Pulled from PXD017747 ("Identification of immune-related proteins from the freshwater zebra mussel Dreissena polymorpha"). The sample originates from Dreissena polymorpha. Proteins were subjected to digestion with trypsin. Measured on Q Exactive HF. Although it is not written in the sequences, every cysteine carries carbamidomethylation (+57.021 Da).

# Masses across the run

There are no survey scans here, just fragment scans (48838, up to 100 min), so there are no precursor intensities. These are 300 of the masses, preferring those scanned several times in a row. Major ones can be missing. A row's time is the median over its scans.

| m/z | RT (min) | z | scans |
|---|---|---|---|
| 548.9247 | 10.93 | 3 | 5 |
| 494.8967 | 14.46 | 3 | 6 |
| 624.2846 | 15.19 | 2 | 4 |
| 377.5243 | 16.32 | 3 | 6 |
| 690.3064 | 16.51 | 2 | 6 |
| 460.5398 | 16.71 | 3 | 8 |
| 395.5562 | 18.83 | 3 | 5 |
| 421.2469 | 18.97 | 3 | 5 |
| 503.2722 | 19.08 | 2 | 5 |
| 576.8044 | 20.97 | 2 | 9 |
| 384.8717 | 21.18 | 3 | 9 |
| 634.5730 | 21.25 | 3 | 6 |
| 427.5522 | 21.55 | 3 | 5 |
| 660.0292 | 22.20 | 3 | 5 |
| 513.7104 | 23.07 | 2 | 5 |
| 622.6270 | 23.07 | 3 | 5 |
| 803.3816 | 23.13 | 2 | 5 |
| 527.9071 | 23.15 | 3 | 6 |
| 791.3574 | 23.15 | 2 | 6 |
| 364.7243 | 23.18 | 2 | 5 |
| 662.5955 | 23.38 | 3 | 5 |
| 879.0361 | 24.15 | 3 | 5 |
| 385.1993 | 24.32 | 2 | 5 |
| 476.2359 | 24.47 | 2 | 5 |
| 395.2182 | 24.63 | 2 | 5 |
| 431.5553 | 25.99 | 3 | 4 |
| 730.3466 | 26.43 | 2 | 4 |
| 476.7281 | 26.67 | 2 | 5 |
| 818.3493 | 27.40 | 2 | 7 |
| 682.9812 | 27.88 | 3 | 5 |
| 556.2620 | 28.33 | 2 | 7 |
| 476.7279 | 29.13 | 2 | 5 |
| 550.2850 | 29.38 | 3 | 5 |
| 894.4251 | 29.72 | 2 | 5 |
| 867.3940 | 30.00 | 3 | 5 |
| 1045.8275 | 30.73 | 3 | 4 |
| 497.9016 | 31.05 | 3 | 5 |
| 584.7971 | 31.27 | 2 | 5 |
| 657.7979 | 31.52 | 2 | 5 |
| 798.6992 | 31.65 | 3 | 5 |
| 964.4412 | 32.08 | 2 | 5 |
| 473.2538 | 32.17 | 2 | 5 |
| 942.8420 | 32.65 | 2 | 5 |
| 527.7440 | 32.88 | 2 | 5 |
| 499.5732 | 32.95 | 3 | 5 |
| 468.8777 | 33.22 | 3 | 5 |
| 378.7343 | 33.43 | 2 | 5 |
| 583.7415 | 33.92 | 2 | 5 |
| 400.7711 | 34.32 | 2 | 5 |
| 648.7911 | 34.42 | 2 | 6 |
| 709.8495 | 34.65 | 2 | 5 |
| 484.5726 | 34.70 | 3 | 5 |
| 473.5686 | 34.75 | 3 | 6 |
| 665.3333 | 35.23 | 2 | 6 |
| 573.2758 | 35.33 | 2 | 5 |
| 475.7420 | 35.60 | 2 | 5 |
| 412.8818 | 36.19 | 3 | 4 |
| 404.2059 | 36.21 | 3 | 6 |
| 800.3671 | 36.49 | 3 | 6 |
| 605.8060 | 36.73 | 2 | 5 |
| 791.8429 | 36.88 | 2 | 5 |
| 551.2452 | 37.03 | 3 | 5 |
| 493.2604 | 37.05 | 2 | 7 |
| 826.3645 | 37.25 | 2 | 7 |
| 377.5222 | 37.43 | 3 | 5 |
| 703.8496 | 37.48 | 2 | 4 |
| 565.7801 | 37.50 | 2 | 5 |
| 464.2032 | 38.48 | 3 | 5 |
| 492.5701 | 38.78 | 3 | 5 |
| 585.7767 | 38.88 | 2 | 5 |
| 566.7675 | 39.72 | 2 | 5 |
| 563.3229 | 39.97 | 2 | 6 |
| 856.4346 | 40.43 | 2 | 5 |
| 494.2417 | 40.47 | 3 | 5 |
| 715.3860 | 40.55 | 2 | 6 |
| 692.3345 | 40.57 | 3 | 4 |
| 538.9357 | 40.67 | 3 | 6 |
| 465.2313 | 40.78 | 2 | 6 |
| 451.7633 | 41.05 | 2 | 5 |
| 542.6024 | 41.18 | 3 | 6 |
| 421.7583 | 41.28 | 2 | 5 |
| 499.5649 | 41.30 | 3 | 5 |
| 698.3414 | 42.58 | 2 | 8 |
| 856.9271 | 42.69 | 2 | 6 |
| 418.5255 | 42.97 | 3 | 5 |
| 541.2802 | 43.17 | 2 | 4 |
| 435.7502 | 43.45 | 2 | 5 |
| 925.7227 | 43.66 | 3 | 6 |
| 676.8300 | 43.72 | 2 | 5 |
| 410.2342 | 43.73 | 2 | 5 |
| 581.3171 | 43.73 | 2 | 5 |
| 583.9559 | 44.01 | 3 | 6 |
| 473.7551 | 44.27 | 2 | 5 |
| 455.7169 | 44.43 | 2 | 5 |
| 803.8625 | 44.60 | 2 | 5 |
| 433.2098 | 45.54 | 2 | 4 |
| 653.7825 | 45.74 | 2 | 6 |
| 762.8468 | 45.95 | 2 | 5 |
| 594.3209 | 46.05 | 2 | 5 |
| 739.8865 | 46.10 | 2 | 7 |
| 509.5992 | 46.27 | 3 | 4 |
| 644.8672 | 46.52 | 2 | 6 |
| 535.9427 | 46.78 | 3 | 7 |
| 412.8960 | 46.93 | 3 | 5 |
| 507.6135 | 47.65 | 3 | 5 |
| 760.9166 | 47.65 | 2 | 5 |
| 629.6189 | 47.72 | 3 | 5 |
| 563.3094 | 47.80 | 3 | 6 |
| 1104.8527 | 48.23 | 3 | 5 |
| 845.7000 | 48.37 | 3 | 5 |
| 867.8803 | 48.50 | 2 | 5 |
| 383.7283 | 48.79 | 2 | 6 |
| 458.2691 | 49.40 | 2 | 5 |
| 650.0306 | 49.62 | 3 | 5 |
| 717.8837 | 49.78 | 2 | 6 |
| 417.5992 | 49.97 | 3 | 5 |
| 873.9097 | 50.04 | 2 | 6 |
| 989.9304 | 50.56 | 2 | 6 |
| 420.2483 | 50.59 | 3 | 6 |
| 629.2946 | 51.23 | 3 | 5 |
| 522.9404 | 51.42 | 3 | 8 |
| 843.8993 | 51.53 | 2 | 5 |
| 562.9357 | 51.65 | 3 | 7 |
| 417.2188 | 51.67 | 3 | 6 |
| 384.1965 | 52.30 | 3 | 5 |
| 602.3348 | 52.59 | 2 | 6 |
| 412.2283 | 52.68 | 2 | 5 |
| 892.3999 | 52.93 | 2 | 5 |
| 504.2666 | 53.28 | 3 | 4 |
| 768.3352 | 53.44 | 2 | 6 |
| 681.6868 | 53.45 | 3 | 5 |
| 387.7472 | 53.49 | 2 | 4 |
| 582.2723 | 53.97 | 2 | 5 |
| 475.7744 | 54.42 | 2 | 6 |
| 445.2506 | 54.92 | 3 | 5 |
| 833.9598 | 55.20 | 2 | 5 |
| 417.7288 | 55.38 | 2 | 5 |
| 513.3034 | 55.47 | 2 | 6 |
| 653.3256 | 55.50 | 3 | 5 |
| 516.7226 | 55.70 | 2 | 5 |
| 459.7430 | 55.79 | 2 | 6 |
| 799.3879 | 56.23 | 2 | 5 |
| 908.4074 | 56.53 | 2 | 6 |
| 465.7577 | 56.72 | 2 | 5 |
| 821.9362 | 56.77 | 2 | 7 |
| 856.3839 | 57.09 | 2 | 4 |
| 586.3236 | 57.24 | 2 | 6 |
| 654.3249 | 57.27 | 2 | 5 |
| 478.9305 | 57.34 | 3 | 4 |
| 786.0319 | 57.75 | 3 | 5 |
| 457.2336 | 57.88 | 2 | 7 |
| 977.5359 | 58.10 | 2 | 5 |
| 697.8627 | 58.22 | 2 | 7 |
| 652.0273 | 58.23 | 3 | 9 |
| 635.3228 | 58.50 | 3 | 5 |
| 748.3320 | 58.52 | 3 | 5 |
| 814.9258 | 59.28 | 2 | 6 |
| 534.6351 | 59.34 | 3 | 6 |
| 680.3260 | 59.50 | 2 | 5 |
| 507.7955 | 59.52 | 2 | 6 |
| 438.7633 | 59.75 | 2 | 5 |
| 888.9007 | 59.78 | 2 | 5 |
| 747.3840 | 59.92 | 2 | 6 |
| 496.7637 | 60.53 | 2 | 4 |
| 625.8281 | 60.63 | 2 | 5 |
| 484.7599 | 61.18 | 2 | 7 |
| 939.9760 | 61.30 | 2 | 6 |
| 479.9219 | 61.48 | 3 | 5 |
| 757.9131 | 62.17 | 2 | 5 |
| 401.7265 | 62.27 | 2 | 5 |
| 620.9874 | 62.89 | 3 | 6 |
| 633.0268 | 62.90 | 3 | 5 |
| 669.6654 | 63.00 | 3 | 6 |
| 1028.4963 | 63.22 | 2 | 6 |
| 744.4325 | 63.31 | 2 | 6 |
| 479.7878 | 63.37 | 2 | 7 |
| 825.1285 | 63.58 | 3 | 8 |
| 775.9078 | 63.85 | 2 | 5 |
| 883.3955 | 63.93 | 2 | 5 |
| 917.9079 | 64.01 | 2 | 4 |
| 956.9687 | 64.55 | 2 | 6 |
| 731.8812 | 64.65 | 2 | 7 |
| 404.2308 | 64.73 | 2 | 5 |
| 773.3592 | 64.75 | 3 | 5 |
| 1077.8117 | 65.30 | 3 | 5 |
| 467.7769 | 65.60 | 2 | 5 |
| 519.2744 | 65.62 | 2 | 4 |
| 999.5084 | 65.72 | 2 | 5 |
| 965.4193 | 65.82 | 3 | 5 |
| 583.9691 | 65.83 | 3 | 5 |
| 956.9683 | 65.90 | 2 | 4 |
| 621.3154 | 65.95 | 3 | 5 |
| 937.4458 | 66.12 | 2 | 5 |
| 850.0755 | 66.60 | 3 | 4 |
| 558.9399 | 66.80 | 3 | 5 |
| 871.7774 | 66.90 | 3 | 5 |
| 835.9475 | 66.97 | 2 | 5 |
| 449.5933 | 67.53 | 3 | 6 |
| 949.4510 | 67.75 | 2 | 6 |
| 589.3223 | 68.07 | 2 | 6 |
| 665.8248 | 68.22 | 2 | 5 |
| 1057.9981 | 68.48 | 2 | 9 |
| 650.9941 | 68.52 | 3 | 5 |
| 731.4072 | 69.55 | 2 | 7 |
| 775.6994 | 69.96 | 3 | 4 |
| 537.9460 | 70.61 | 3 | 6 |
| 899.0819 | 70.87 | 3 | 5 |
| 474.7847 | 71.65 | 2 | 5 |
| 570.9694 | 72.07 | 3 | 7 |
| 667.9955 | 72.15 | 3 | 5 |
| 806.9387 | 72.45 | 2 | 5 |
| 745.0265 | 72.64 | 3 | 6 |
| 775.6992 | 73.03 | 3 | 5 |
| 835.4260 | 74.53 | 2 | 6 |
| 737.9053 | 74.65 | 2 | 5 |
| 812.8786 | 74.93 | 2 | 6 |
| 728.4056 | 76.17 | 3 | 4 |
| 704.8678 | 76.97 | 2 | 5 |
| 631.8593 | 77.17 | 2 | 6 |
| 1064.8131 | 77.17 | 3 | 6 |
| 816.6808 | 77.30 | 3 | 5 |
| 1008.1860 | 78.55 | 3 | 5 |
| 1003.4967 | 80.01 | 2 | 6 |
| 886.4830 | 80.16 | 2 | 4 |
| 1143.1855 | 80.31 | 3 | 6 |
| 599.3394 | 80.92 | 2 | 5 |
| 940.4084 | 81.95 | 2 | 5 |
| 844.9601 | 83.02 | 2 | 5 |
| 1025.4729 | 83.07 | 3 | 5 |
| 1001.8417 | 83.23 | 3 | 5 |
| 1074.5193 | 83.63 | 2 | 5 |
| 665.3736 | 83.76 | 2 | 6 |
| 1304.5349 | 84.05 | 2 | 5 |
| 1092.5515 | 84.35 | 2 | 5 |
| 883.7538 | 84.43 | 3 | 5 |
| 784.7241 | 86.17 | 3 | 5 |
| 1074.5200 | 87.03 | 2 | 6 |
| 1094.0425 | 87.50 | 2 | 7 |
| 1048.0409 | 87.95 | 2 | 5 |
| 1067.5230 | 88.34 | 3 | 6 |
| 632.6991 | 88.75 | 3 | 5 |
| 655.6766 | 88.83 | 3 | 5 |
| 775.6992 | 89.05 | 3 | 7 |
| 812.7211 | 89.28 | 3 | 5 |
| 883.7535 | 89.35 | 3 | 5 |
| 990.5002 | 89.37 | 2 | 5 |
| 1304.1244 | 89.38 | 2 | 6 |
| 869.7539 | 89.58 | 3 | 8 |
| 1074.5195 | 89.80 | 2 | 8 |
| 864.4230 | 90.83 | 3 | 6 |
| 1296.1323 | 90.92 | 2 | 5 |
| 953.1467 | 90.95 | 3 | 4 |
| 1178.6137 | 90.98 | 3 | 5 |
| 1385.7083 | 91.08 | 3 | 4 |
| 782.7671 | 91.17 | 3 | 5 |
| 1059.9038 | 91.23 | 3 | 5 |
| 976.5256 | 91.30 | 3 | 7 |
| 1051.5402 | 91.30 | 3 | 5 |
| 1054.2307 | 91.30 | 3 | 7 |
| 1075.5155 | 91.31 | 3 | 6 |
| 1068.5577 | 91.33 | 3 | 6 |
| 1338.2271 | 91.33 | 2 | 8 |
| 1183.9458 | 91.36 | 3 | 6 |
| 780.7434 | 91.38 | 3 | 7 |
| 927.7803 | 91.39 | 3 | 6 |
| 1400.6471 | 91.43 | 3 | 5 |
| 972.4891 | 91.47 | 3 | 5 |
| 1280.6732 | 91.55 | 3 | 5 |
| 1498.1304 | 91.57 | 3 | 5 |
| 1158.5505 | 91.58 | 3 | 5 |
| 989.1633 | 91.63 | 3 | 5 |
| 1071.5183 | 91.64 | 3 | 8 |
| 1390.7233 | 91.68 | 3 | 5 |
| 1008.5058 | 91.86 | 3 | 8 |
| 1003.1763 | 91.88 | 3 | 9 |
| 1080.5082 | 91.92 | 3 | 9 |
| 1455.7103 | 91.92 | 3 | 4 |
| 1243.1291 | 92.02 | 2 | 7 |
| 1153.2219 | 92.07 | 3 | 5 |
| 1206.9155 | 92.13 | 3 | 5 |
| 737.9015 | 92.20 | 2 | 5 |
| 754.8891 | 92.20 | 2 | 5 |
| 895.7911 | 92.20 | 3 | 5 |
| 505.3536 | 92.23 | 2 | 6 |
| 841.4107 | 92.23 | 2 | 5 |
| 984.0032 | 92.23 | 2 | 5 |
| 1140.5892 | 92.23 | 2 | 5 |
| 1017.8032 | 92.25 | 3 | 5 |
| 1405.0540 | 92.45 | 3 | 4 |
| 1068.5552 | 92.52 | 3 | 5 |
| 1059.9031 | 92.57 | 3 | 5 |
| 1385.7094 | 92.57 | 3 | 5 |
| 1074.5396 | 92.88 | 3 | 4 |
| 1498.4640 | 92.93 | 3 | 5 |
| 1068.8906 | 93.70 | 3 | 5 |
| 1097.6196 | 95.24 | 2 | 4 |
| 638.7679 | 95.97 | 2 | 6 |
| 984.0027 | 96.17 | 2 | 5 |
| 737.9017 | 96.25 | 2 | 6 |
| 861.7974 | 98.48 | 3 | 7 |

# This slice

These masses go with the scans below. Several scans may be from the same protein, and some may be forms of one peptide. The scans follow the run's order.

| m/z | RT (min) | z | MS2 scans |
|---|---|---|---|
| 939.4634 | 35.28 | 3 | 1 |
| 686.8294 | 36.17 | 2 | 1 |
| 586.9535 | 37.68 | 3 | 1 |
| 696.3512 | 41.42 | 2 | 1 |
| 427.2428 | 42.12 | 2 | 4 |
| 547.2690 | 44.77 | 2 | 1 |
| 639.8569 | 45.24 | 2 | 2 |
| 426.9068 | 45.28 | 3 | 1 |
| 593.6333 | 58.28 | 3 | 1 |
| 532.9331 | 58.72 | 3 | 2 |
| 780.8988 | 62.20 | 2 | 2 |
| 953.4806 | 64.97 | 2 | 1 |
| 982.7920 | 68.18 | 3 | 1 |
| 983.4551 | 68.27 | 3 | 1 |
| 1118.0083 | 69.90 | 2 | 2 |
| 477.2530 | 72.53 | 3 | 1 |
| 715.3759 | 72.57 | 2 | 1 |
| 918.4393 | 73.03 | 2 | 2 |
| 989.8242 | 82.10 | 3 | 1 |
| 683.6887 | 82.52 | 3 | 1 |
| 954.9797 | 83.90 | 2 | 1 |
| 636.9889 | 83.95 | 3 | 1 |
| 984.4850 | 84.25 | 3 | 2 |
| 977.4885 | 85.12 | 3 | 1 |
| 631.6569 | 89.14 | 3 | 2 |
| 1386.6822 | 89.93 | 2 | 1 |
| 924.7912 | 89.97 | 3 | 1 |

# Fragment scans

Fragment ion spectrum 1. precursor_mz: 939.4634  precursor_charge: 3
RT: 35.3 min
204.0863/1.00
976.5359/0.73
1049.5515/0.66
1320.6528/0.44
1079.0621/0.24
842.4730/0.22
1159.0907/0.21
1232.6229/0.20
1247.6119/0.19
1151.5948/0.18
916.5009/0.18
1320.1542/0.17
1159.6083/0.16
Peak identities: -
Peptide call: unassigned

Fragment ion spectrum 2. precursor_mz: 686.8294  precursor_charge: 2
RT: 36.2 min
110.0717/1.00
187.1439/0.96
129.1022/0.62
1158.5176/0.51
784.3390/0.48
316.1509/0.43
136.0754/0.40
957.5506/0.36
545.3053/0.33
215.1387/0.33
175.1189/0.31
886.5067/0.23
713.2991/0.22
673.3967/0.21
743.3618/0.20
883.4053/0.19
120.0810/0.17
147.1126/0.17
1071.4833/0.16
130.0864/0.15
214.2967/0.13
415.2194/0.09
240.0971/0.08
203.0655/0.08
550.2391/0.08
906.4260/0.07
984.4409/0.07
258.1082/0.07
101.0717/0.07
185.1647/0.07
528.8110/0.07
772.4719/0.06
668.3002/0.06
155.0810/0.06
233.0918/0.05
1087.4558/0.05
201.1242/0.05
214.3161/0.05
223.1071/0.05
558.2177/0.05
Peak identities: 175.1189 y1 +R, 550.2391 y4 +TCN, 713.2991 y5 +Y, 784.3390 y6 +A, 883.4053 y7 +V, 1071.4833 y9 +ST, 1158.5176 y10 +S, 215.1387 b2 +TI, 187.1439 a2, 201.1242 int IS, 136.0754 imm Y
Peptide call: TISSTVAYTCNR (99%)

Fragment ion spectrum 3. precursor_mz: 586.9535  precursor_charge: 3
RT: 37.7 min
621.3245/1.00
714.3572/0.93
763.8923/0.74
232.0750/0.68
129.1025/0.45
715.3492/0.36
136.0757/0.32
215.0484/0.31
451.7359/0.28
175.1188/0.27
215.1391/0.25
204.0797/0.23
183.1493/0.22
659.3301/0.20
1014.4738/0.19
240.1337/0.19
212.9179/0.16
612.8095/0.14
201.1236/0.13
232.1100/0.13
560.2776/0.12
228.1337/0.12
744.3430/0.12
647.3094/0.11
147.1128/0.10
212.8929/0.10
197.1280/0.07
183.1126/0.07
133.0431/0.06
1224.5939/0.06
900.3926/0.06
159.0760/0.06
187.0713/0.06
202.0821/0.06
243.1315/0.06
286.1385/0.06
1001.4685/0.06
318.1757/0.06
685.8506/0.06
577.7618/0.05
Peak identities: 175.1188 y1 +R, 659.3301 y5, 451.7359 y7^2+ +SR, 621.3245 y10^2+ +PIE, 685.8506 y11^2+ +E, 714.3572 y12^2+ +G, 763.8923 y13^2+ +V, 232.0750 b2 +AC, 1014.4738 y8-NH3, 612.8095 y10-NH3^2+, 204.0797 a2, 159.0760 int GE-CO, 187.0713 int GE, 228.1337 int LN, 286.1385 int VGE, 133.0431 imm C(cam)
Peptide call: ACVGEPIESRPCLNR at M+1 (99%)

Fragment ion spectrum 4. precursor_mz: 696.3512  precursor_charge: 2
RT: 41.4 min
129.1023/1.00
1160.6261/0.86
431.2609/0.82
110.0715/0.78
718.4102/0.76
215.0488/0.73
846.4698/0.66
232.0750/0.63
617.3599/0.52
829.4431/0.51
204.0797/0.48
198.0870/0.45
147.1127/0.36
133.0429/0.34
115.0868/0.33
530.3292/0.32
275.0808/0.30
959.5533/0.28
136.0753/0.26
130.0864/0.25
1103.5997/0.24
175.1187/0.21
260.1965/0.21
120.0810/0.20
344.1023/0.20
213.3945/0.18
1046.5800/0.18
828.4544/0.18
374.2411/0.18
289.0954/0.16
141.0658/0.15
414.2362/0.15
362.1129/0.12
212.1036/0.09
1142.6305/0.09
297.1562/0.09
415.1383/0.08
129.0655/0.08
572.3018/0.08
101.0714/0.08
Peak identities: 147.1127 y1 +K, 260.1965 y2 +L, 374.2411 y3 +N, 431.2609 y4 +G, 530.3292 y5 +V, 617.3599 y6 +S, 718.4102 y7 +T, 846.4698 y8 +Q, 959.5533 y9 +I, 1046.5800 y10 +S, 1103.5997 y11 +G, 1160.6261 y12 +G, 232.0750 b2 +AC, 289.0954 b3 +G, 129.1023 y1-H2O, 130.0864 y1-NH3, 414.2362 y4-NH3, 828.4544 y8-H2O, 829.4431 y8-NH3, 1142.6305 y12-H2O, 572.3018 y12-NH3^2+, 415.1383 b5-H2O, 204.0797 a2, 275.0808 int CGG, 362.1129 int CGGS, 101.0714 imm Q, 133.0429 imm C(cam)
Peptide call: ACGGSIQTSVGNLK (99%)

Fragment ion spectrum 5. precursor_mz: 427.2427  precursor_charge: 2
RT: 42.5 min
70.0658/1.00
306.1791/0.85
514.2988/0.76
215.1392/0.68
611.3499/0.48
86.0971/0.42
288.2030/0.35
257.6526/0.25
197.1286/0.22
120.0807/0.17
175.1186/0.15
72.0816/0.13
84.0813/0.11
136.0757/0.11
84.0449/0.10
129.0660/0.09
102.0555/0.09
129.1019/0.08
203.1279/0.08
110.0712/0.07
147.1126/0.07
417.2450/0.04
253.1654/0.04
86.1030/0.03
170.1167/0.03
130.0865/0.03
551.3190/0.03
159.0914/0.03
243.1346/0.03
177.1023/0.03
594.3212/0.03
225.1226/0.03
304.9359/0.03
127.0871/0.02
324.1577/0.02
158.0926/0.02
Peak identities: 175.1186 y1 +R, 288.2030 y2 +L, 417.2450 y3 +E, 514.2988 y4 +P, 257.6526 y4^2+, 611.3499 y5 +P, 306.1791 y5^2+, 243.1346 b2 +EI, 158.0926 y1-NH3, 594.3212 y5-NH3, 225.1226 b2-H2O, 102.0555 a1, 215.1392 a2, 324.1577 int PPE, 70.0658 imm P, 84.0449 imm E-H2O, 86.0971 imm L/I
Peptide call: EIPPELR (80%)

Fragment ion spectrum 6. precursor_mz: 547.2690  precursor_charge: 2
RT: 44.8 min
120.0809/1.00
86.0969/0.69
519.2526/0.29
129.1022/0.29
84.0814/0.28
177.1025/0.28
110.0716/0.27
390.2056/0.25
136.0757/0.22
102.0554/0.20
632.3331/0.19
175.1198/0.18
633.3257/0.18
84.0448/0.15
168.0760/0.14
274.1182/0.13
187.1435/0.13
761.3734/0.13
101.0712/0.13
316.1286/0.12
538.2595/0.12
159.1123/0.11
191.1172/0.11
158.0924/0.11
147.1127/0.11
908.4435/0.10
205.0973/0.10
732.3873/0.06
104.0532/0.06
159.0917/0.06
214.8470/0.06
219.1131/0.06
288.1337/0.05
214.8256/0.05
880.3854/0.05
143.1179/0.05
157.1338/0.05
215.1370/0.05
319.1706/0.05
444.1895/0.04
Peak identities: 175.1198 y1 +R, 319.1706 y3 +SG, 390.2056 y4 +A, 519.2526 y5 +E, 632.3331 y6 +L, 761.3734 y7 +E, 908.4435 y8 +F, 168.0760 b2-H2O, 316.1286 b3-NH3, 444.1895 b4-H2O, 101.0712 a1, 158.0924 a2, 538.2595 p-H2O^2+, 177.1025 int GF-CO, 205.0973 int GF, 84.0448 imm E-H2O, 86.0969 imm L/I, 102.0554 imm E, 120.0809 imm F
Peptide call: QGFELEASGR (99%)

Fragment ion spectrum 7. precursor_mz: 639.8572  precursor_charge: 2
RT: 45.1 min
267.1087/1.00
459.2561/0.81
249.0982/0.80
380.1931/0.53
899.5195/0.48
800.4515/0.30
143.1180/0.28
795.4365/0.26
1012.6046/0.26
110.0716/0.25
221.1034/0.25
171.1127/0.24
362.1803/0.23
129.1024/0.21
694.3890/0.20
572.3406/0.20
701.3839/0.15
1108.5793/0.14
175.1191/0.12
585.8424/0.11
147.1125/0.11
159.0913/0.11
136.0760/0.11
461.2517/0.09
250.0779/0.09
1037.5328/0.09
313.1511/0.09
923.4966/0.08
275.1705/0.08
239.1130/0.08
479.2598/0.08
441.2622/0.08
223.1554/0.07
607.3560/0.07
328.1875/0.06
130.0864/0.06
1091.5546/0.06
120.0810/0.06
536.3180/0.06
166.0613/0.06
Peak identities: 175.1191 y1 +R, 459.2561 b4, 572.3406 b5 +I, 701.3839 b6 +E, 136.0760 imm Y
Peptide call: VVYPIESSTKR (60%); alternatively NLKYTSSQPIK (10%)
The fragments do not clearly separate these candidates.

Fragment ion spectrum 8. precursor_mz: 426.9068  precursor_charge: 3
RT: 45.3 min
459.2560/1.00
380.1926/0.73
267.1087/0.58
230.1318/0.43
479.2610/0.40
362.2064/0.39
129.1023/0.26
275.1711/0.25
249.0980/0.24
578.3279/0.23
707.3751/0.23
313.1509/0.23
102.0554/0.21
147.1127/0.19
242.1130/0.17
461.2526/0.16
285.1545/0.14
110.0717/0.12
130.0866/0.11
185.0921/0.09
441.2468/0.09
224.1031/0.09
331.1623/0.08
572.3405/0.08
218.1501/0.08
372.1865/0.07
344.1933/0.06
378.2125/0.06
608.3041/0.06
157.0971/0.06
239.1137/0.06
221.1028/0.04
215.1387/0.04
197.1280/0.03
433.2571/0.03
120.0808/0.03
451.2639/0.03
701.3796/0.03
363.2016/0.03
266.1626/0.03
Peak identities: 578.3279 y5, 707.3751 y6 +E, 362.2064 b3 +VVY, 459.2560 b4 +P, 572.3405 b5 +I, 701.3796 b6 +E, 344.1933 b3-H2O, 441.2468 b4-H2O, 102.0554 imm E
Peptide call: VVYPIESSTKR (40%)

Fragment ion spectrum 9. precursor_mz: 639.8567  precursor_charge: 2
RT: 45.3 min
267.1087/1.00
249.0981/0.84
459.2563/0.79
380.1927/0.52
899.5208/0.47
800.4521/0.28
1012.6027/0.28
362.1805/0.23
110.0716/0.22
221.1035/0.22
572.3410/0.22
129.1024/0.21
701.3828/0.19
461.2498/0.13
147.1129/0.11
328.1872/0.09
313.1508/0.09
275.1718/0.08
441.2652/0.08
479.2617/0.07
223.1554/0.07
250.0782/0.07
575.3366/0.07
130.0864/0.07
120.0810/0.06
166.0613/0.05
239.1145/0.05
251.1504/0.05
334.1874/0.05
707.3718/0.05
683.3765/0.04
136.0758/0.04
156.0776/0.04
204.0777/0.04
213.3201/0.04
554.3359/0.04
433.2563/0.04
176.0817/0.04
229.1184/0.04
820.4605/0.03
Peak identities: 707.3718 y6, 820.4605 y7 +I, 459.2563 b4, 572.3410 b5 +I, 701.3828 b6 +E, 554.3359 b5-H2O, 683.3765 b6-H2O, 136.0758 imm Y
Peptide call: VVYPIESSTKR (40%)

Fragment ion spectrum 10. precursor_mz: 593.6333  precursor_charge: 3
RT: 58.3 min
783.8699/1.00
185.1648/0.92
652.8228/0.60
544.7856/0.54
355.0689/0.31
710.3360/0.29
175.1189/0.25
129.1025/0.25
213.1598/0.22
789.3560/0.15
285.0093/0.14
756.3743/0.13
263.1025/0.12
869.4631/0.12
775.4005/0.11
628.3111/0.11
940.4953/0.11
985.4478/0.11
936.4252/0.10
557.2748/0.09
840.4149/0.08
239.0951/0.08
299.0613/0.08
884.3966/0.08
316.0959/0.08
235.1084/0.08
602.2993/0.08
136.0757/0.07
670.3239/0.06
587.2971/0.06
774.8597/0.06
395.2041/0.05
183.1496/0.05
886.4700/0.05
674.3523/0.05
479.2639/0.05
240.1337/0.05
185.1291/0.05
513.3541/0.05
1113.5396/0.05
Peak identities: 175.1189 y1 +R, 479.2639 y8^2+, 544.7856 y9^2+ +M, 602.2993 y10^2+ +D, 652.8228 y11^2+ +T, 710.3360 y12^2+ +D, 783.8699 y13^2+ +F, 840.4149 y14^2+ +I, 213.1598 b2 +VI, 557.2748 y4-NH3, 628.3111 y5-NH3, 756.3743 y6-NH3, 869.4631 y7-NH3, 940.4953 y8-NH3, 774.8597 y13-H2O^2+, 185.1648 a2, 185.1291 int AL, 235.1084 int FD-CO, 263.1025 int FD
Peptide call: VIFDTDMALQANRER (99%)

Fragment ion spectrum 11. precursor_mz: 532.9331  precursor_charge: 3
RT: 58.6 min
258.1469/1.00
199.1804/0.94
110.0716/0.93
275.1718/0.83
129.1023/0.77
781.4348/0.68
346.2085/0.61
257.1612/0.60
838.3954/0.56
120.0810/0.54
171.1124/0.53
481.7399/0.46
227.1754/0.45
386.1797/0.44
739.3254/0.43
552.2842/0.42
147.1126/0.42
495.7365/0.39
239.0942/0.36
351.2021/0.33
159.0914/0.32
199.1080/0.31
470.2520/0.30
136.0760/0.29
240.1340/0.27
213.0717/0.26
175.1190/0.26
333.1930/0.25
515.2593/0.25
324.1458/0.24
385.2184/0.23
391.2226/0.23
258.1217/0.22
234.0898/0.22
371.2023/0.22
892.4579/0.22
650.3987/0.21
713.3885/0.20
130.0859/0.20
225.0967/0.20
Peak identities: 147.1126 y1 +K, 333.1930 y2 +W, 470.2520 y3 +H, 781.4348 y6 +PTI, 391.2226 y6^2+, 129.1023 y1-H2O, 130.0859 y1-NH3, 234.0898 a2, 110.0716 imm H, 159.0914 imm W
Peptide call: CTADGIPTPTIHWK (90%)

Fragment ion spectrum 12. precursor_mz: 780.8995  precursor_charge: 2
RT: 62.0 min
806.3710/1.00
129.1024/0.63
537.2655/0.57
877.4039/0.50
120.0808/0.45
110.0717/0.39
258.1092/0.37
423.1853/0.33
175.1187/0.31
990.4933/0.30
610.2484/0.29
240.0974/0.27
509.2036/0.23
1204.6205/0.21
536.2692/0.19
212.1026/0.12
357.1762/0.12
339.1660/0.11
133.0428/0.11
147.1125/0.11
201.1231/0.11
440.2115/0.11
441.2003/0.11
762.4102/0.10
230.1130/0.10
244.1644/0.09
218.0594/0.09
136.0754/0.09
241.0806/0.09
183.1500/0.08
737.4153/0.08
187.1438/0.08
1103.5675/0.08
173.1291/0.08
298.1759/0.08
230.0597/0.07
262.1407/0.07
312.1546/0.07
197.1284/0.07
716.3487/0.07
Peak identities: 147.1125 y1 +K, 262.1407 y2 +D, 509.2036 y4 +SC, 610.2484 y5 +T, 806.3710 y7 +PV, 877.4039 y8 +A, 990.4933 y9 +L, 1103.5675 y10 +L, 1204.6205 y11 +T, 258.1092 b2 +QE, 357.1762 b3 +V, 129.1024 y1-H2O, 240.0974 b2-H2O, 241.0806 b2-NH3, 339.1660 b3-H2O, 440.2115 b4-H2O, 441.2003 b4-NH3, 737.4153 b7-H2O, 230.1130 a2, 173.1291 int VT-CO, 197.1284 int PV, 201.1231 int VT, 298.1759 int PVT, 133.0428 imm C(cam)
Peptide call: QEVTLLAPVTSCDK (99%)

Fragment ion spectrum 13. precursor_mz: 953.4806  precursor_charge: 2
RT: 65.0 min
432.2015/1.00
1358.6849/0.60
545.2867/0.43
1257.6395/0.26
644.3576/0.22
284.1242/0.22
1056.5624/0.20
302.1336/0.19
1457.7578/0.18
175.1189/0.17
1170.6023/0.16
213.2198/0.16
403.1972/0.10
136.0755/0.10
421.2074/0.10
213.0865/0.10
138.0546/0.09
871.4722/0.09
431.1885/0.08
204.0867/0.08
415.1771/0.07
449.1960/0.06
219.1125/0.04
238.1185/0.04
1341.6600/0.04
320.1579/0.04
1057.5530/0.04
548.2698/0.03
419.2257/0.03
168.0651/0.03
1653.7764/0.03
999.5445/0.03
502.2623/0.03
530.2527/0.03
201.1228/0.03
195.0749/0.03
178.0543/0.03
Peak identities: 175.1189 y1 +R, 432.2015 y3 +PC, 545.2867 y4 +L, 644.3576 y5 +V, 871.4722 y7 +NI, 999.5445 y8 +Q, 1056.5624 y9 +G, 1170.6023 y10 +N, 1257.6395 y11 +S, 1358.6849 y12 +T, 1457.7578 y13 +V, 302.1336 b3 +ETA, 449.1960 b4 +F, 548.2698 b5 +V, 415.1771 y3-NH3, 1341.6600 y12-NH3, 213.0865 b2-H2O, 284.1242 b3-H2O, 431.1885 b4-H2O, 530.2527 b5-H2O, 421.2074 a4, 201.1228 int VT, 219.1125 int AF, 320.1579 int TAF, 419.2257 int TAFV
Peptide call: ETAFVTSNGQNIVLPCR (99%)

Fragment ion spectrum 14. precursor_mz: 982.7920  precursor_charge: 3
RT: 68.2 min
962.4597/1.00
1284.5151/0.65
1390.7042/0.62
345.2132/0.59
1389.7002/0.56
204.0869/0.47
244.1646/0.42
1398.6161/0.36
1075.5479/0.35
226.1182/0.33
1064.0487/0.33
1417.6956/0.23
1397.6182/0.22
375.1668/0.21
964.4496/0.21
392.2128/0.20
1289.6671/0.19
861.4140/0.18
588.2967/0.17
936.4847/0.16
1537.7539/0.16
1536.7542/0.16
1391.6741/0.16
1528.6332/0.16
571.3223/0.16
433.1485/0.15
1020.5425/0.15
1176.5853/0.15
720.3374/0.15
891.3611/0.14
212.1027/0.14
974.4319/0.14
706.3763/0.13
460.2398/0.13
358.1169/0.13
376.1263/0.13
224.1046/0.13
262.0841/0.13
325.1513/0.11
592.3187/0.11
Peak identities: 345.2132 y3 +PTK, 460.2398 y4 +D, 588.2967 y5 +Q, 861.4140 y7 +CI, 962.4597 y8 +T, 1075.5479 y9 +I, 1176.5853 y10 +T, 1417.6956 y13 +GPS, 891.3611 b7, 1284.5151 b10 +TYE, 1397.6182 b11 +L, 1528.6332 b12 +M, 375.1668 int ITC, 1398.6161 b11 isotope
Peptide call: VTYTCEHTYELMGPSTITCIQDPTK at M+1 (90%)

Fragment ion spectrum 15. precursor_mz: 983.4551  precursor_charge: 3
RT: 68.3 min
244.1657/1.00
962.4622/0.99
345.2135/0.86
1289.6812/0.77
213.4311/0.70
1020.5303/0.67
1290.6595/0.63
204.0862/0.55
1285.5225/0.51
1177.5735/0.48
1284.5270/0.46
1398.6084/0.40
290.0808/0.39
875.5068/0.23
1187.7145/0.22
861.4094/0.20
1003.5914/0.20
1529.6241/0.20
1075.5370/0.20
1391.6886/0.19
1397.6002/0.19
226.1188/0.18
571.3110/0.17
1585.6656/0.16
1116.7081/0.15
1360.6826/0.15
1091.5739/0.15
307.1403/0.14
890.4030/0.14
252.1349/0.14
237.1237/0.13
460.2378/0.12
Peak identities: 345.2135 y3 +PTK, 460.2378 y4 +D, 861.4094 y7 +CIQ, 962.4622 y8 +T, 1075.5370 y9 +I, 1360.6826 y12 +PST, 1284.5270 b10, 1397.6002 b11 +L, 1585.6656 b13 +MG, 1285.5225 b10 isotope, 1398.6084 b11 isotope
Peptide call: VTYTCEHTYELMGPSTITCIQDPTK at M+3 (90%)

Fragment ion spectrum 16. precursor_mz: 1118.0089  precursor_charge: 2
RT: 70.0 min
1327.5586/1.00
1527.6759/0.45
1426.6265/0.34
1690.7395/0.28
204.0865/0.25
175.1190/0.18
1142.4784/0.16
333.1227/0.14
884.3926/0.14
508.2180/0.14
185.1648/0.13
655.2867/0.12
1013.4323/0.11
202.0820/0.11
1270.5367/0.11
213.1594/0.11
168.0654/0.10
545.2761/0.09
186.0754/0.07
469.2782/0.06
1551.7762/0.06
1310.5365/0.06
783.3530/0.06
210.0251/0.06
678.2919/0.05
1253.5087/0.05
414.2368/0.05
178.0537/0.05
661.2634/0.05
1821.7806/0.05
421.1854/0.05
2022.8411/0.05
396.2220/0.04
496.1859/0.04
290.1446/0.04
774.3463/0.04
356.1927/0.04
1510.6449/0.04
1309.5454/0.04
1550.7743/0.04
Peak identities: 175.1190 y1 +R, 290.1446 y2 +D, 421.1854 y3 +M, 508.2180 y4 +S, 655.2867 y5 +F, 783.3530 y6 +Q, 884.3926 y7 +T, 1013.4323 y8 +E, 1142.4784 y9 +E, 1270.5367 y10 +Q, 1327.5586 y11 +G, 1426.6265 y12 +V, 1527.6759 y13 +T, 1690.7395 y14 +Y, 1821.7806 y15 +M, 2022.8411 y17 +SN, 213.1594 b2 +VI, 414.2368 b4 +SN, 545.2761 b5 +M, 1253.5087 y10-NH3, 1309.5454 y11-H2O, 1310.5365 y11-NH3, 1510.6449 y13-NH3, 396.2220 b4-H2O, 185.1648 a2, 202.0820 int SN, 333.1227 int SNM, 496.1859 int SNMY
Peptide call: VISNMYTVGQEETQFSMDR (99%)

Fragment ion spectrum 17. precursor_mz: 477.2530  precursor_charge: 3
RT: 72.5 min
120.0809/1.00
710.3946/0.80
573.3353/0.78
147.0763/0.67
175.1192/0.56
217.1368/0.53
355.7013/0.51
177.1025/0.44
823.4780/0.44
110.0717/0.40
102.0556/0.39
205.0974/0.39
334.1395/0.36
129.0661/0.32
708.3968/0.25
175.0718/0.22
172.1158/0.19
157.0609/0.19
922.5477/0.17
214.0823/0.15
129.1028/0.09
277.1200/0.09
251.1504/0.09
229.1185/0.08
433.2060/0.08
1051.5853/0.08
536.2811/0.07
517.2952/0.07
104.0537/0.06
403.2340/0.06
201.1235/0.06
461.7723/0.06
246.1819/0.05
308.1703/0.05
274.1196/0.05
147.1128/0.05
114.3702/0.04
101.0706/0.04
Peak identities: 175.1192 y1 +R, 403.2340 y3 +LD, 573.3353 y5 +GL, 710.3946 y6 +H, 355.7013 y6^2+, 823.4780 y7 +I, 922.5477 y8 +V, 461.7723 y8^2+, 1051.5853 y9 +E, 175.0718 b2 +SS, 517.2952 y9-H2O^2+, 157.0609 b2-H2O, 214.0823 b3-H2O, 147.0763 a2, 177.1025 int GF-CO, 201.1235 int EV-CO, 205.0974 int GF, 229.1185 int EV, 251.1504 int IH, 277.1200 int FE, 308.1703 int IHG, 334.1395 int GFE, 433.2060 int GFEV, 102.0556 imm E, 110.0717 imm H, 120.0809 imm F
Peptide call: SSGFEVIHGLLDR (99%)

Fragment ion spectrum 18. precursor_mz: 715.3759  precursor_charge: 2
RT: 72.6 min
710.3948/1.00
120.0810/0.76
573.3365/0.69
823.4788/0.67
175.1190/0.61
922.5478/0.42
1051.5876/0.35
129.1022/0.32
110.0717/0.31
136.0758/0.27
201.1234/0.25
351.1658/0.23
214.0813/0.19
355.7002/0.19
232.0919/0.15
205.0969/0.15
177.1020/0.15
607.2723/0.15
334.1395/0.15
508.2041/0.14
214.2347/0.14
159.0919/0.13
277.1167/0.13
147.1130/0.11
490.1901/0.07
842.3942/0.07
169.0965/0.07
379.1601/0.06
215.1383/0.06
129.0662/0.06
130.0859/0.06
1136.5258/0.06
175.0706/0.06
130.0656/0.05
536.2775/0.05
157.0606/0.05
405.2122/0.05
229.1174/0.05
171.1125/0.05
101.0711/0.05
Same neutral mass as scan 17, at another charge and at about the same time. The peaks in common include scan 17's b2, y1, y5, y6, y6^2+, y7, y8 and y9.
Peak identities: 175.1190 y1 +R, 573.3365 y5, 710.3948 y6 +H, 355.7002 y6^2+, 823.4788 y7 +I, 922.5478 y8 +V, 1051.5876 y9 +E, 175.0706 b2 +SS, 232.0919 b3 +G, 379.1601 b4 +F, 508.2041 b5 +E, 607.2723 b6 +V, 157.0606 b2-H2O, 214.0813 b3-H2O, 490.1901 b5-H2O, 351.1658 a4, 171.1125 int GL, 177.1020 int GF-CO, 201.1234 int EV-CO, 205.0969 int GF, 229.1174 int EV, 277.1167 int FE, 334.1395 int GFE, 110.0717 imm H, 120.0810 imm F
Peptide call: SSGFEVIHGLLDR (99%)

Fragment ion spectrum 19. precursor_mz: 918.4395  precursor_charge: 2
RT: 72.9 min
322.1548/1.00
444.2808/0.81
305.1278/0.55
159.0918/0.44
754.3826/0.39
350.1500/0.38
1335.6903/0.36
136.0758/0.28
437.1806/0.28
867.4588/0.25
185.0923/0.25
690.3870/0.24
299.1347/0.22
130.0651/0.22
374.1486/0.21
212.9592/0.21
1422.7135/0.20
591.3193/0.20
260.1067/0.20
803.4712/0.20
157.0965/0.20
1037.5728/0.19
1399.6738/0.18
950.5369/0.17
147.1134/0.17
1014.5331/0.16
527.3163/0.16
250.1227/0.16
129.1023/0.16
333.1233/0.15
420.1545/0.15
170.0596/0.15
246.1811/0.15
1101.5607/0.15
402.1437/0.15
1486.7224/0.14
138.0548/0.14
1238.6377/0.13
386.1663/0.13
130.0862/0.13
Peak identities: 147.1134 y1 +K, 246.1811 y2 +V, 444.2808 y4 +PT, 591.3193 y5 +M[Oxidation], 754.3826 y6 +Y, 867.4588 y7 +I, 1014.5331 y8 +F, 1101.5607 y9 +S, 1399.6738 y12 +PSN, 1486.7224 y13 +S, 350.1500 b2 +WY, 437.1806 b3 +S, 129.1023 y1-H2O, 130.0862 y1-NH3, 527.3163 y5-CH4SO, 950.5369 y8-CH4SO, 1238.6377 y11-CH4SO, 1335.6903 y12-CH4SO, 322.1548 a2, 157.0965 int SP-CO, 185.0923 int SP, 299.1347 int PSN, 386.1663 int SPSN, 136.0758 imm Y, 159.0918 imm W
Peptide call: WYSPSNSFIYM[Oxidation]PTVK (75%)

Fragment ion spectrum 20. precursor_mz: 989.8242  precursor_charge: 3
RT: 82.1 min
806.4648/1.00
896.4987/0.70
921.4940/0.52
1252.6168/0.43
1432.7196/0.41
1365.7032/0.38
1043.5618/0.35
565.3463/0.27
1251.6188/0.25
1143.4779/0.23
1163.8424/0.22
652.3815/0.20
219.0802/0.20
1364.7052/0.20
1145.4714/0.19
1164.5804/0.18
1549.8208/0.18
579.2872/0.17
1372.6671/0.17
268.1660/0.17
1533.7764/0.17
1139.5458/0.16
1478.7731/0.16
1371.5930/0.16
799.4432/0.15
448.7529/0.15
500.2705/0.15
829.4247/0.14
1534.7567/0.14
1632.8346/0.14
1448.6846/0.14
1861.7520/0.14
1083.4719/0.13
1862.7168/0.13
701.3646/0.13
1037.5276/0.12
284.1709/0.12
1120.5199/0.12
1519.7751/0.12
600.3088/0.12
Peak identities: 806.4648 y7, 921.4940 y8 +D, 1432.7196 y13, 1533.7764 y14 +T, 1632.8346 y15 +V, 219.0802 b2 +AM[Oxidation], 268.1660 int PLG
Peptide call: AM[Oxidation]FQFCPLGPAVVTPDELGDPHNLGLR (90%)

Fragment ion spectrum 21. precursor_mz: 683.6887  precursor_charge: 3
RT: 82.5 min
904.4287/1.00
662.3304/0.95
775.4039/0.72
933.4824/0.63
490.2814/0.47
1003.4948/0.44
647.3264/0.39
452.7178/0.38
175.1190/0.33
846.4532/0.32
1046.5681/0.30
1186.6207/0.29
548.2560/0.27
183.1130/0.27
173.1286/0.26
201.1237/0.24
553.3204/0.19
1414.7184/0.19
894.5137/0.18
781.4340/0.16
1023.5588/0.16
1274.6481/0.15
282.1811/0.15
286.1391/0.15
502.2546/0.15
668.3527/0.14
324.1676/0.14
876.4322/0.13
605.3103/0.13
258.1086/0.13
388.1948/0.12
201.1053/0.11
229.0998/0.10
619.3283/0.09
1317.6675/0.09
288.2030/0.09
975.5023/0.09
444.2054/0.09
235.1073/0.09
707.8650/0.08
Peak identities: 175.1190 y1 +R, 288.2030 y2 +I, 490.2814 y4 +MA, 605.3103 y5 +D, 662.3304 y6 +G, 846.4532 y8 +AL, 933.4824 y9 +S, 1046.5681 y10 +L, 548.2560 b4, 647.3264 b5 +V, 324.1676 b5^2+, 388.1948 b6^2+ +Q, 904.4287 b7 +E, 452.7178 b7^2+, 1003.4948 b8 +V, 502.2546 b8^2+, 1274.6481 b11 +LSA, 444.2054 b7-NH3^2+, 619.3283 a5, 876.4322 a7, 975.5023 a8, 258.1086 int QE, 286.1391 int LGD
Peptide call: RNYNVQEVLSALGDMAIR (99%)
Apparently also in the isolation window: VTVADFPMYELLDQHIR, charge 3, m/z 683.02; its peaks: 201.1237 b2, 553.3204 y4, 668.3527 y5, 781.4340 y6, 894.5137 y7, 1023.5588 y8, 1186.6207 y9, 1317.6675 y10, 1414.7184 y11

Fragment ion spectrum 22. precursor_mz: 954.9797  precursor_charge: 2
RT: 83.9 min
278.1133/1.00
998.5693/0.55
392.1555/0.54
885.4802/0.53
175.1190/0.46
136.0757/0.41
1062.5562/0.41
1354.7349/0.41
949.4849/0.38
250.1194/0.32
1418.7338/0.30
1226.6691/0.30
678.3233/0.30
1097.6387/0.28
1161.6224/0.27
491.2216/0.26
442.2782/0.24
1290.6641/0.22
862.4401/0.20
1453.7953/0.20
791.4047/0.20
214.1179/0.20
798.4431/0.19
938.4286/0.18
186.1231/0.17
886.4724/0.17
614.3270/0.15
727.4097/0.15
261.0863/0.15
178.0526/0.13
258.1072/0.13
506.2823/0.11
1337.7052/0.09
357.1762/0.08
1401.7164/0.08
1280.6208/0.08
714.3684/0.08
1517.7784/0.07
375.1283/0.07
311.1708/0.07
Peak identities: 175.1190 y1 +R, 506.2823 y4 +M[Oxidation]AI, 678.3233 y6 +GD, 791.4047 y7 +L, 862.4401 y8 +A, 949.4849 y9 +S, 1062.5562 y10 +L, 1161.6224 y11 +V, 1290.6641 y12 +E, 1418.7338 y13 +Q, 1517.7784 y14 +V, 278.1133 b2 +NY, 392.1555 b3 +N, 491.2216 b4 +V, 442.2782 y4-CH4SO, 614.3270 y6-CH4SO, 727.4097 y7-CH4SO, 798.4431 y8-CH4SO, 885.4802 y9-CH4SO, 1226.6691 y12-CH4SO, 1354.7349 y13-CH4SO, 1401.7164 y13-NH3, 1453.7953 y14-CH4SO, 261.0863 b2-NH3, 375.1283 b3-NH3, 250.1194 a2, 186.1231 int NV-CO, 214.1179 int NV, 258.1072 int QE, 357.1762 int VQE, 136.0757 imm Y
Peptide call: NYNVQEVLSALGDM[Oxidation]AIR (99%)

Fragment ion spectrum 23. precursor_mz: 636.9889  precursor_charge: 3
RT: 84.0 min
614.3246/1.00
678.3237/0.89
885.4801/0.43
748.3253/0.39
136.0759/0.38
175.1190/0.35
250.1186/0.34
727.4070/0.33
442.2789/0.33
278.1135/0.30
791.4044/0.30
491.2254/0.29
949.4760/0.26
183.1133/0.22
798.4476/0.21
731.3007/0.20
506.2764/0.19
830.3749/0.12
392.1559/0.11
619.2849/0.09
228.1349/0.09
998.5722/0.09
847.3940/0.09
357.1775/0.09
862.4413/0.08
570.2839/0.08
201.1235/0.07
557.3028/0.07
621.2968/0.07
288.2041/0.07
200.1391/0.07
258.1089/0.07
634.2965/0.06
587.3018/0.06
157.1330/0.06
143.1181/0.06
The same neutral mass as scan 22, at another charge and at about the same time. Shared peaks include that scan's b3, b4, y1, y4, y6, y7, y8 and y9.
Peak identities: 175.1190 y1 +R, 288.2041 y2 +I, 506.2764 y4 +M[Oxidation]A, 621.2968 y5 +D, 678.3237 y6 +G, 791.4044 y7 +L, 862.4413 y8 +A, 949.4760 y9 +S, 278.1135 b2 +NY, 392.1559 b3 +N, 491.2254 b4 +V, 619.2849 b5 +Q, 748.3253 b6 +E, 847.3940 b7 +V, 442.2789 y4-CH4SO, 557.3028 y5-CH4SO, 614.3246 y6-CH4SO, 727.4070 y7-CH4SO, 798.4476 y8-CH4SO, 885.4801 y9-CH4SO, 731.3007 b6-NH3, 830.3749 b7-NH3, 250.1186 a2, 183.1133 int LS-H2O, 200.1391 int VQ-CO, 201.1235 int LS, 228.1349 int VQ, 258.1089 int QE, 357.1775 int VQE, 136.0759 imm Y
Peptide call: NYNVQEVLSALGDM[Oxidation]AIR (99%)

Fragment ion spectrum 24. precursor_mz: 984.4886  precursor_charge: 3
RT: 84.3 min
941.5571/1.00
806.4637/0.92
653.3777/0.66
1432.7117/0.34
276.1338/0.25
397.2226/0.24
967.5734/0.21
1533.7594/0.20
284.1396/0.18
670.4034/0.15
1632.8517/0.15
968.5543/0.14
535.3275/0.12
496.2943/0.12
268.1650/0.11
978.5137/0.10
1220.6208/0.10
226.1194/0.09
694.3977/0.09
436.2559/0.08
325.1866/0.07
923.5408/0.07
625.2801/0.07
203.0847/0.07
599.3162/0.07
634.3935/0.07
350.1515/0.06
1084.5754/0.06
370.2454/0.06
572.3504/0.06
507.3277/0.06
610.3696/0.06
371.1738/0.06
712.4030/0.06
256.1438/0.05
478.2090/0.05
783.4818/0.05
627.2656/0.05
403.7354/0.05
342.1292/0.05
Relative to scan 20, this peptide measures about 16.01 Da lighter. Recurring here: scan 20's y7, y13, y14 and y15.
Peak identities: 572.3504 y5, 806.4637 y7 +PH, 403.7354 y7^2+, 978.5137 y9 +GD, 1220.6208 y11 +EL, 1432.7117 y13 +PD, 1533.7594 y14 +T, 1632.8517 y15 +V, 203.0847 b2 +AM, 350.1515 b3 +F, 478.2090 b4 +Q, 625.2801 b5 +F, 226.1194 int GPA, 268.1650 int PLG, 325.1866 int GPAV, 342.1292 int PDE, 371.1738 int CPL, 436.2559 int PLGPA, 627.2656 int PDELGD
Peptide call: AMFQFCPLGPAVVTPDELGDPHNLGLR (90%)

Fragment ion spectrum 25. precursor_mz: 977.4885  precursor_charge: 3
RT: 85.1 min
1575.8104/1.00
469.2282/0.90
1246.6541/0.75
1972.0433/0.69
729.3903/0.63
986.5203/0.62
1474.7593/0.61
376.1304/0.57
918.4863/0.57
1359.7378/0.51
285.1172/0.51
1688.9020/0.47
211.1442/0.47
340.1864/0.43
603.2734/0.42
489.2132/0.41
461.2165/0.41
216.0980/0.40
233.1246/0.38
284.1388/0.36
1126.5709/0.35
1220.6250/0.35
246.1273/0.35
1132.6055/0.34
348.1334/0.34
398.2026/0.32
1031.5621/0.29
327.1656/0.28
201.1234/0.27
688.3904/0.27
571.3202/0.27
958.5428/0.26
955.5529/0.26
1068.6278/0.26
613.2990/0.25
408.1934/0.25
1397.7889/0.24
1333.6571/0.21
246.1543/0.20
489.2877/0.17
Peak identities: 489.2877 y3 +WKR, 688.3904 y5 +AQ, 918.4863 y7 +TE, 1031.5621 y8 +L, 1132.6055 y9 +T, 1246.6541 y10 +N, 1359.7378 y11 +I, 1474.7593 y12 +D, 1575.8104 y13 +T, 1688.9020 y14 +L, 1972.0433 y16 +PW, 986.5203 y16^2+, 1220.6250 y20^2+, 216.0980 b3 +SGA, 376.1304 b4 +C, 489.2132 b5 +L, 348.1334 a4, 461.2165 a5, 211.1442 int LP, 284.1388 int PW, 340.1864 int PIE, 469.2282 int PIEE, 613.2990 int PWLTD
Peptide call: SGACLPIEEPWLTDINTLTEAQWKR at M+2 (99%)

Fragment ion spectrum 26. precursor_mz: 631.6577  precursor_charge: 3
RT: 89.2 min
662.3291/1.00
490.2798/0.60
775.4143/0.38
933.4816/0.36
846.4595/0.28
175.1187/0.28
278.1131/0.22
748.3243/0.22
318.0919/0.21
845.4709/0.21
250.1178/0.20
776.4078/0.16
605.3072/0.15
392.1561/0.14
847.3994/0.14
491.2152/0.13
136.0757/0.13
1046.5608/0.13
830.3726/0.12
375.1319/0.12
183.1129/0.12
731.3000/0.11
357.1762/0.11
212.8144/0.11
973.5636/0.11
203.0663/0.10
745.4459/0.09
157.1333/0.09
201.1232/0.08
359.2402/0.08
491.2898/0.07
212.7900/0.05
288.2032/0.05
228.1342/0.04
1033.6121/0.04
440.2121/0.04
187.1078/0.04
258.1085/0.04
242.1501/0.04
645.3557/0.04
Against scan 22, this peptide measures about 15.99 Da lighter. Recurring here: scan 22's b2, b3 and y1. Moved by the same mass: scan 22's y4 to 490.2798, y6 to 662.3291, y7 to 775.4143, y9 to 933.4816, y10 to 1046.5608.
Peak identities: 175.1187 y1 +R, 288.2032 y2 +I, 359.2402 y3 +A, 490.2798 y4 +M, 605.3072 y5 +D, 662.3291 y6 +G, 775.4143 y7 +L, 933.4816 y9 +SA, 1046.5608 y10 +L, 278.1131 b2 +NY, 392.1561 b3 +N, 748.3243 b6 +VQE, 847.3994 b7 +V, 375.1319 b3-NH3, 731.3000 b6-NH3, 830.3726 b7-NH3, 250.1178 a2, 183.1129 int LS-H2O, 201.1232 int LS, 228.1342 int VQ, 242.1501 int ALG, 258.1085 int QE, 357.1762 int VQE, 136.0757 imm Y
Peptide call: NYNVQEVLSALGDMAIR (99%)

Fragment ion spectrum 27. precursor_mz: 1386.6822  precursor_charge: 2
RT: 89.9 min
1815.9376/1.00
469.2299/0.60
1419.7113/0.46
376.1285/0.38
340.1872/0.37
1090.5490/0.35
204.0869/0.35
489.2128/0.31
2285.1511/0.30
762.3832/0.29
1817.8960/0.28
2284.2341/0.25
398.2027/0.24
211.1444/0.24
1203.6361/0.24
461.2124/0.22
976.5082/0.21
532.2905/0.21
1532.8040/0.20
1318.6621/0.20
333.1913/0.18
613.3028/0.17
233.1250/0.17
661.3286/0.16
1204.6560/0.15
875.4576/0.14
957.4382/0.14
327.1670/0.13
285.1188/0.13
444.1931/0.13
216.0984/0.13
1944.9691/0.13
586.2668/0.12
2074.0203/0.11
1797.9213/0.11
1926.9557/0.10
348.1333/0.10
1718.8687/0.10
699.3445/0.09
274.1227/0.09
Peak identities: 333.1913 y2 +WK, 532.2905 y4 +AQ, 661.3286 y5 +E, 762.3832 y6 +T, 875.4576 y7 +L, 976.5082 y8 +T, 1090.5490 y9 +N, 1203.6361 y10 +I, 1318.6621 y11 +D, 1419.7113 y12 +T, 1532.8040 y13 +L, 1718.8687 y14 +W, 1815.9376 y15 +P, 1944.9691 y16 +E, 2074.0203 y17 +E, 216.0984 b3 +SGA, 376.1285 b4 +C, 489.2128 b5 +L, 586.2668 b6 +P, 699.3445 b7 +I, 957.4382 b9 +EE, 1797.9213 y15-H2O, 1926.9557 y16-H2O, 348.1333 a4, 211.1444 int LP, 274.1227 int CL, 340.1872 int PIE, 469.2299 int PIEE
Peptide call: SGACLPIEEPWLTDINTLTEAQWK (99%)

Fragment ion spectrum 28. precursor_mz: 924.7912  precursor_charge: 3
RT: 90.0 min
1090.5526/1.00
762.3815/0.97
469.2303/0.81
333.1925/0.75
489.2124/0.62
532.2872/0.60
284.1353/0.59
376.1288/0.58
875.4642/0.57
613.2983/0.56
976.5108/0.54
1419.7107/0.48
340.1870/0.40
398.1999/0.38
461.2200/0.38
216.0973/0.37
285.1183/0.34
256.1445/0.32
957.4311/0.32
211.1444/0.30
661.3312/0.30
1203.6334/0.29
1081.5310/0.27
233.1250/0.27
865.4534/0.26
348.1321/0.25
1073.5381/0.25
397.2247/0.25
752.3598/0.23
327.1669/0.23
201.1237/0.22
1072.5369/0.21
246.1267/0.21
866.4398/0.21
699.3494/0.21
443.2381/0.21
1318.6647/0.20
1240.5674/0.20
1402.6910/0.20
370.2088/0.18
Same neutral mass as scan 27, in a different charge state and at about the same time. The peaks in common include scan 27's y5, y6, y7, y8, y9, y10, y11 and y12.
Peak identities: 333.1925 y2 +WK, 532.2872 y4 +AQ, 661.3312 y5 +E, 762.3815 y6 +T, 875.4642 y7 +L, 976.5108 y8 +T, 1090.5526 y9 +N, 1203.6334 y10 +I, 1318.6647 y11 +D, 1419.7107 y12 +T, 216.0973 b3 +SGA, 376.1288 b4 +C, 489.2124 b5 +L, 699.3494 b7 +PI, 957.4311 b9 +EE, 1240.5674 b11 +PW, 443.2381 y3-H2O, 1072.5369 y9-H2O, 1402.6910 y12-NH3, 348.1321 a4, 461.2200 a5, 211.1444 int LP, 340.1870 int PIE, 397.2247 int PWL, 469.2303 int PIEE, 613.2983 int PWLTD, 752.3598 int PIEEPW, 1073.5381 y9-H2O isotope
Peptide call: SGACLPIEEPWLTDINTLTEAQWK (99%)

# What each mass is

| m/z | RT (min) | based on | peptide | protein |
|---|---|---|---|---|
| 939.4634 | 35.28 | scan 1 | not assigned | - |
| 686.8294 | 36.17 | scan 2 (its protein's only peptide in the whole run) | TISSTVAYTCNR | Sushi, von Willebrand factor type A, EGF and pentraxin domain-containing protein 1-like (A0A9D3YYM9) (rests on one peptide) |
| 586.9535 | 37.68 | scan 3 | ACVGEPIESRPCLNR at M+1 | protein-tyrosine-phosphatase (A0A9D4IWY6) |
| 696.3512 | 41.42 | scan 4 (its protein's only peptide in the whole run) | ACGGSIQTSVGNLK | T-complex protein 1 subunit eta (A0A9D4R5W8) (rests on one peptide) |
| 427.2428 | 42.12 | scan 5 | EIPPELR (uncertain) | Uncharacterized protein (A0A9D4MJ36), if the peptide is right |
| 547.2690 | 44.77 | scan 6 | QGFELEASGR | protein-tyrosine-phosphatase (A0A9D4IWY6) |
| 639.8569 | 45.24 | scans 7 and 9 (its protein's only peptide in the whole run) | VVYPIESSTKR (uncertain) | Tyrosinase copper-binding domain-containing protein (A0A9D4CRU3), if the peptide is right (rests on one peptide) |
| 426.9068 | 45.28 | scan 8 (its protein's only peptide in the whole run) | VVYPIESSTKR (only a guess) | Tyrosinase copper-binding domain-containing protein (A0A9D4CRU3), if the peptide is right (rests on one peptide) |
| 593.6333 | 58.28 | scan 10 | VIFDTDMALQANRER | Uncharacterized protein (A0A9D4MJ36) |
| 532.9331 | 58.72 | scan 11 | CTADGIPTPTIHWK | protein-tyrosine-phosphatase (A0A9D4IWY6) |
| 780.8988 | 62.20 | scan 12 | QEVTLLAPVTSCDK | Fumarylacetoacetase-like C-terminal domain-containing protein (A0A9D4MZA8) |
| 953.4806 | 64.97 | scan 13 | ETAFVTSNGQNIVLPCR | protein-tyrosine-phosphatase (A0A9D4IWY6) |
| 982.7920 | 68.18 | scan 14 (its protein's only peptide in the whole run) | VTYTCEHTYELMGPSTITCIQDPTK at M+1 | Sushi, von Willebrand factor type A, EGF and pentraxin domain-containing protein 1-like (A0A9D3YYM9) (rests on one peptide) |
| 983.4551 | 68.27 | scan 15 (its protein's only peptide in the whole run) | VTYTCEHTYELMGPSTITCIQDPTK at M+3 | Sushi, von Willebrand factor type A, EGF and pentraxin domain-containing protein 1-like (A0A9D3YYM9) (rests on one peptide) |
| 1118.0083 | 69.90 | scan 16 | VISNMYTVGQEETQFSMDR | Uncharacterized protein (A0A9D4MJ36) |
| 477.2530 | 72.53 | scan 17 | SSGFEVIHGLLDR | Phenylalanyl tRNA synthetase beta chain core domain-containing protein (A0A9D4H7U7) |
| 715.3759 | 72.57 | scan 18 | SSGFEVIHGLLDR | Phenylalanyl tRNA synthetase beta chain core domain-containing protein (A0A9D4H7U7) |
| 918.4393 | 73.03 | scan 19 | WYSPSNSFIYM[Oxidation]PTVK (uncertain) | - |
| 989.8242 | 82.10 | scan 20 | AM[Oxidation]FQFCPLGPAVVTPDELGDPHNLGLR | Fumarylacetoacetase-like C-terminal domain-containing protein (A0A9D4MZA8) |
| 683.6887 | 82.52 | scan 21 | RNYNVQEVLSALGDMAIR | Uncharacterized protein (A0A9D4MJ36) |
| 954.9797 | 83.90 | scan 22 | NYNVQEVLSALGDM[Oxidation]AIR | Uncharacterized protein (A0A9D4MJ36) |
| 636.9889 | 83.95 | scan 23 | NYNVQEVLSALGDM[Oxidation]AIR | Uncharacterized protein (A0A9D4MJ36) |
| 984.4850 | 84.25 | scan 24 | AMFQFCPLGPAVVTPDELGDPHNLGLR | Fumarylacetoacetase-like C-terminal domain-containing protein (A0A9D4MZA8) |
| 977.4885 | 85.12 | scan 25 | SGACLPIEEPWLTDINTLTEAQWKR at M+2 | Uncharacterized protein (A0A9D4MJ36) |
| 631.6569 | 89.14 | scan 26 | NYNVQEVLSALGDMAIR | Uncharacterized protein (A0A9D4MJ36) |
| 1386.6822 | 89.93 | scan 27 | SGACLPIEEPWLTDINTLTEAQWK | Uncharacterized protein (A0A9D4MJ36) |
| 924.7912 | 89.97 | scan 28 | SGACLPIEEPWLTDINTLTEAQWK | Uncharacterized protein (A0A9D4MJ36) |

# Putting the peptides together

- Scans 2, 14 and 15: 2 peptides of Sushi, von Willebrand factor type A, EGF and pentraxin domain-containing protein 1-like (DPMN_067107, A0A9D3YYM9). These scans cover residues 81-105 and 139-150 of its 779 residues.
- Scans 3, 6, 11 and 13: 4 peptides of protein-tyrosine-phosphatase (DPMN_144860, A0A9D4IWY6). These scans cover residues 285-301, 480-493, 764-778 and 1415-1424 of its 1910 residues.
- Scans 10, 16, 21, 22, 23, 25, 26, 27 and 28: 6 peptides of Uncharacterized protein (DPMN_001002, A0A9D4MJ36). These scans cover residues 141-184, 201-218 and 233-247 of its 319 residues. Scan 5 may belong here too.
- Scans 12, 20 and 24: 2 peptides of Fumarylacetoacetase-like C-terminal domain-containing protein (DPMN_010756, A0A9D4MZA8). These scans cover residues 66-79 and 184-210 of its 288 residues.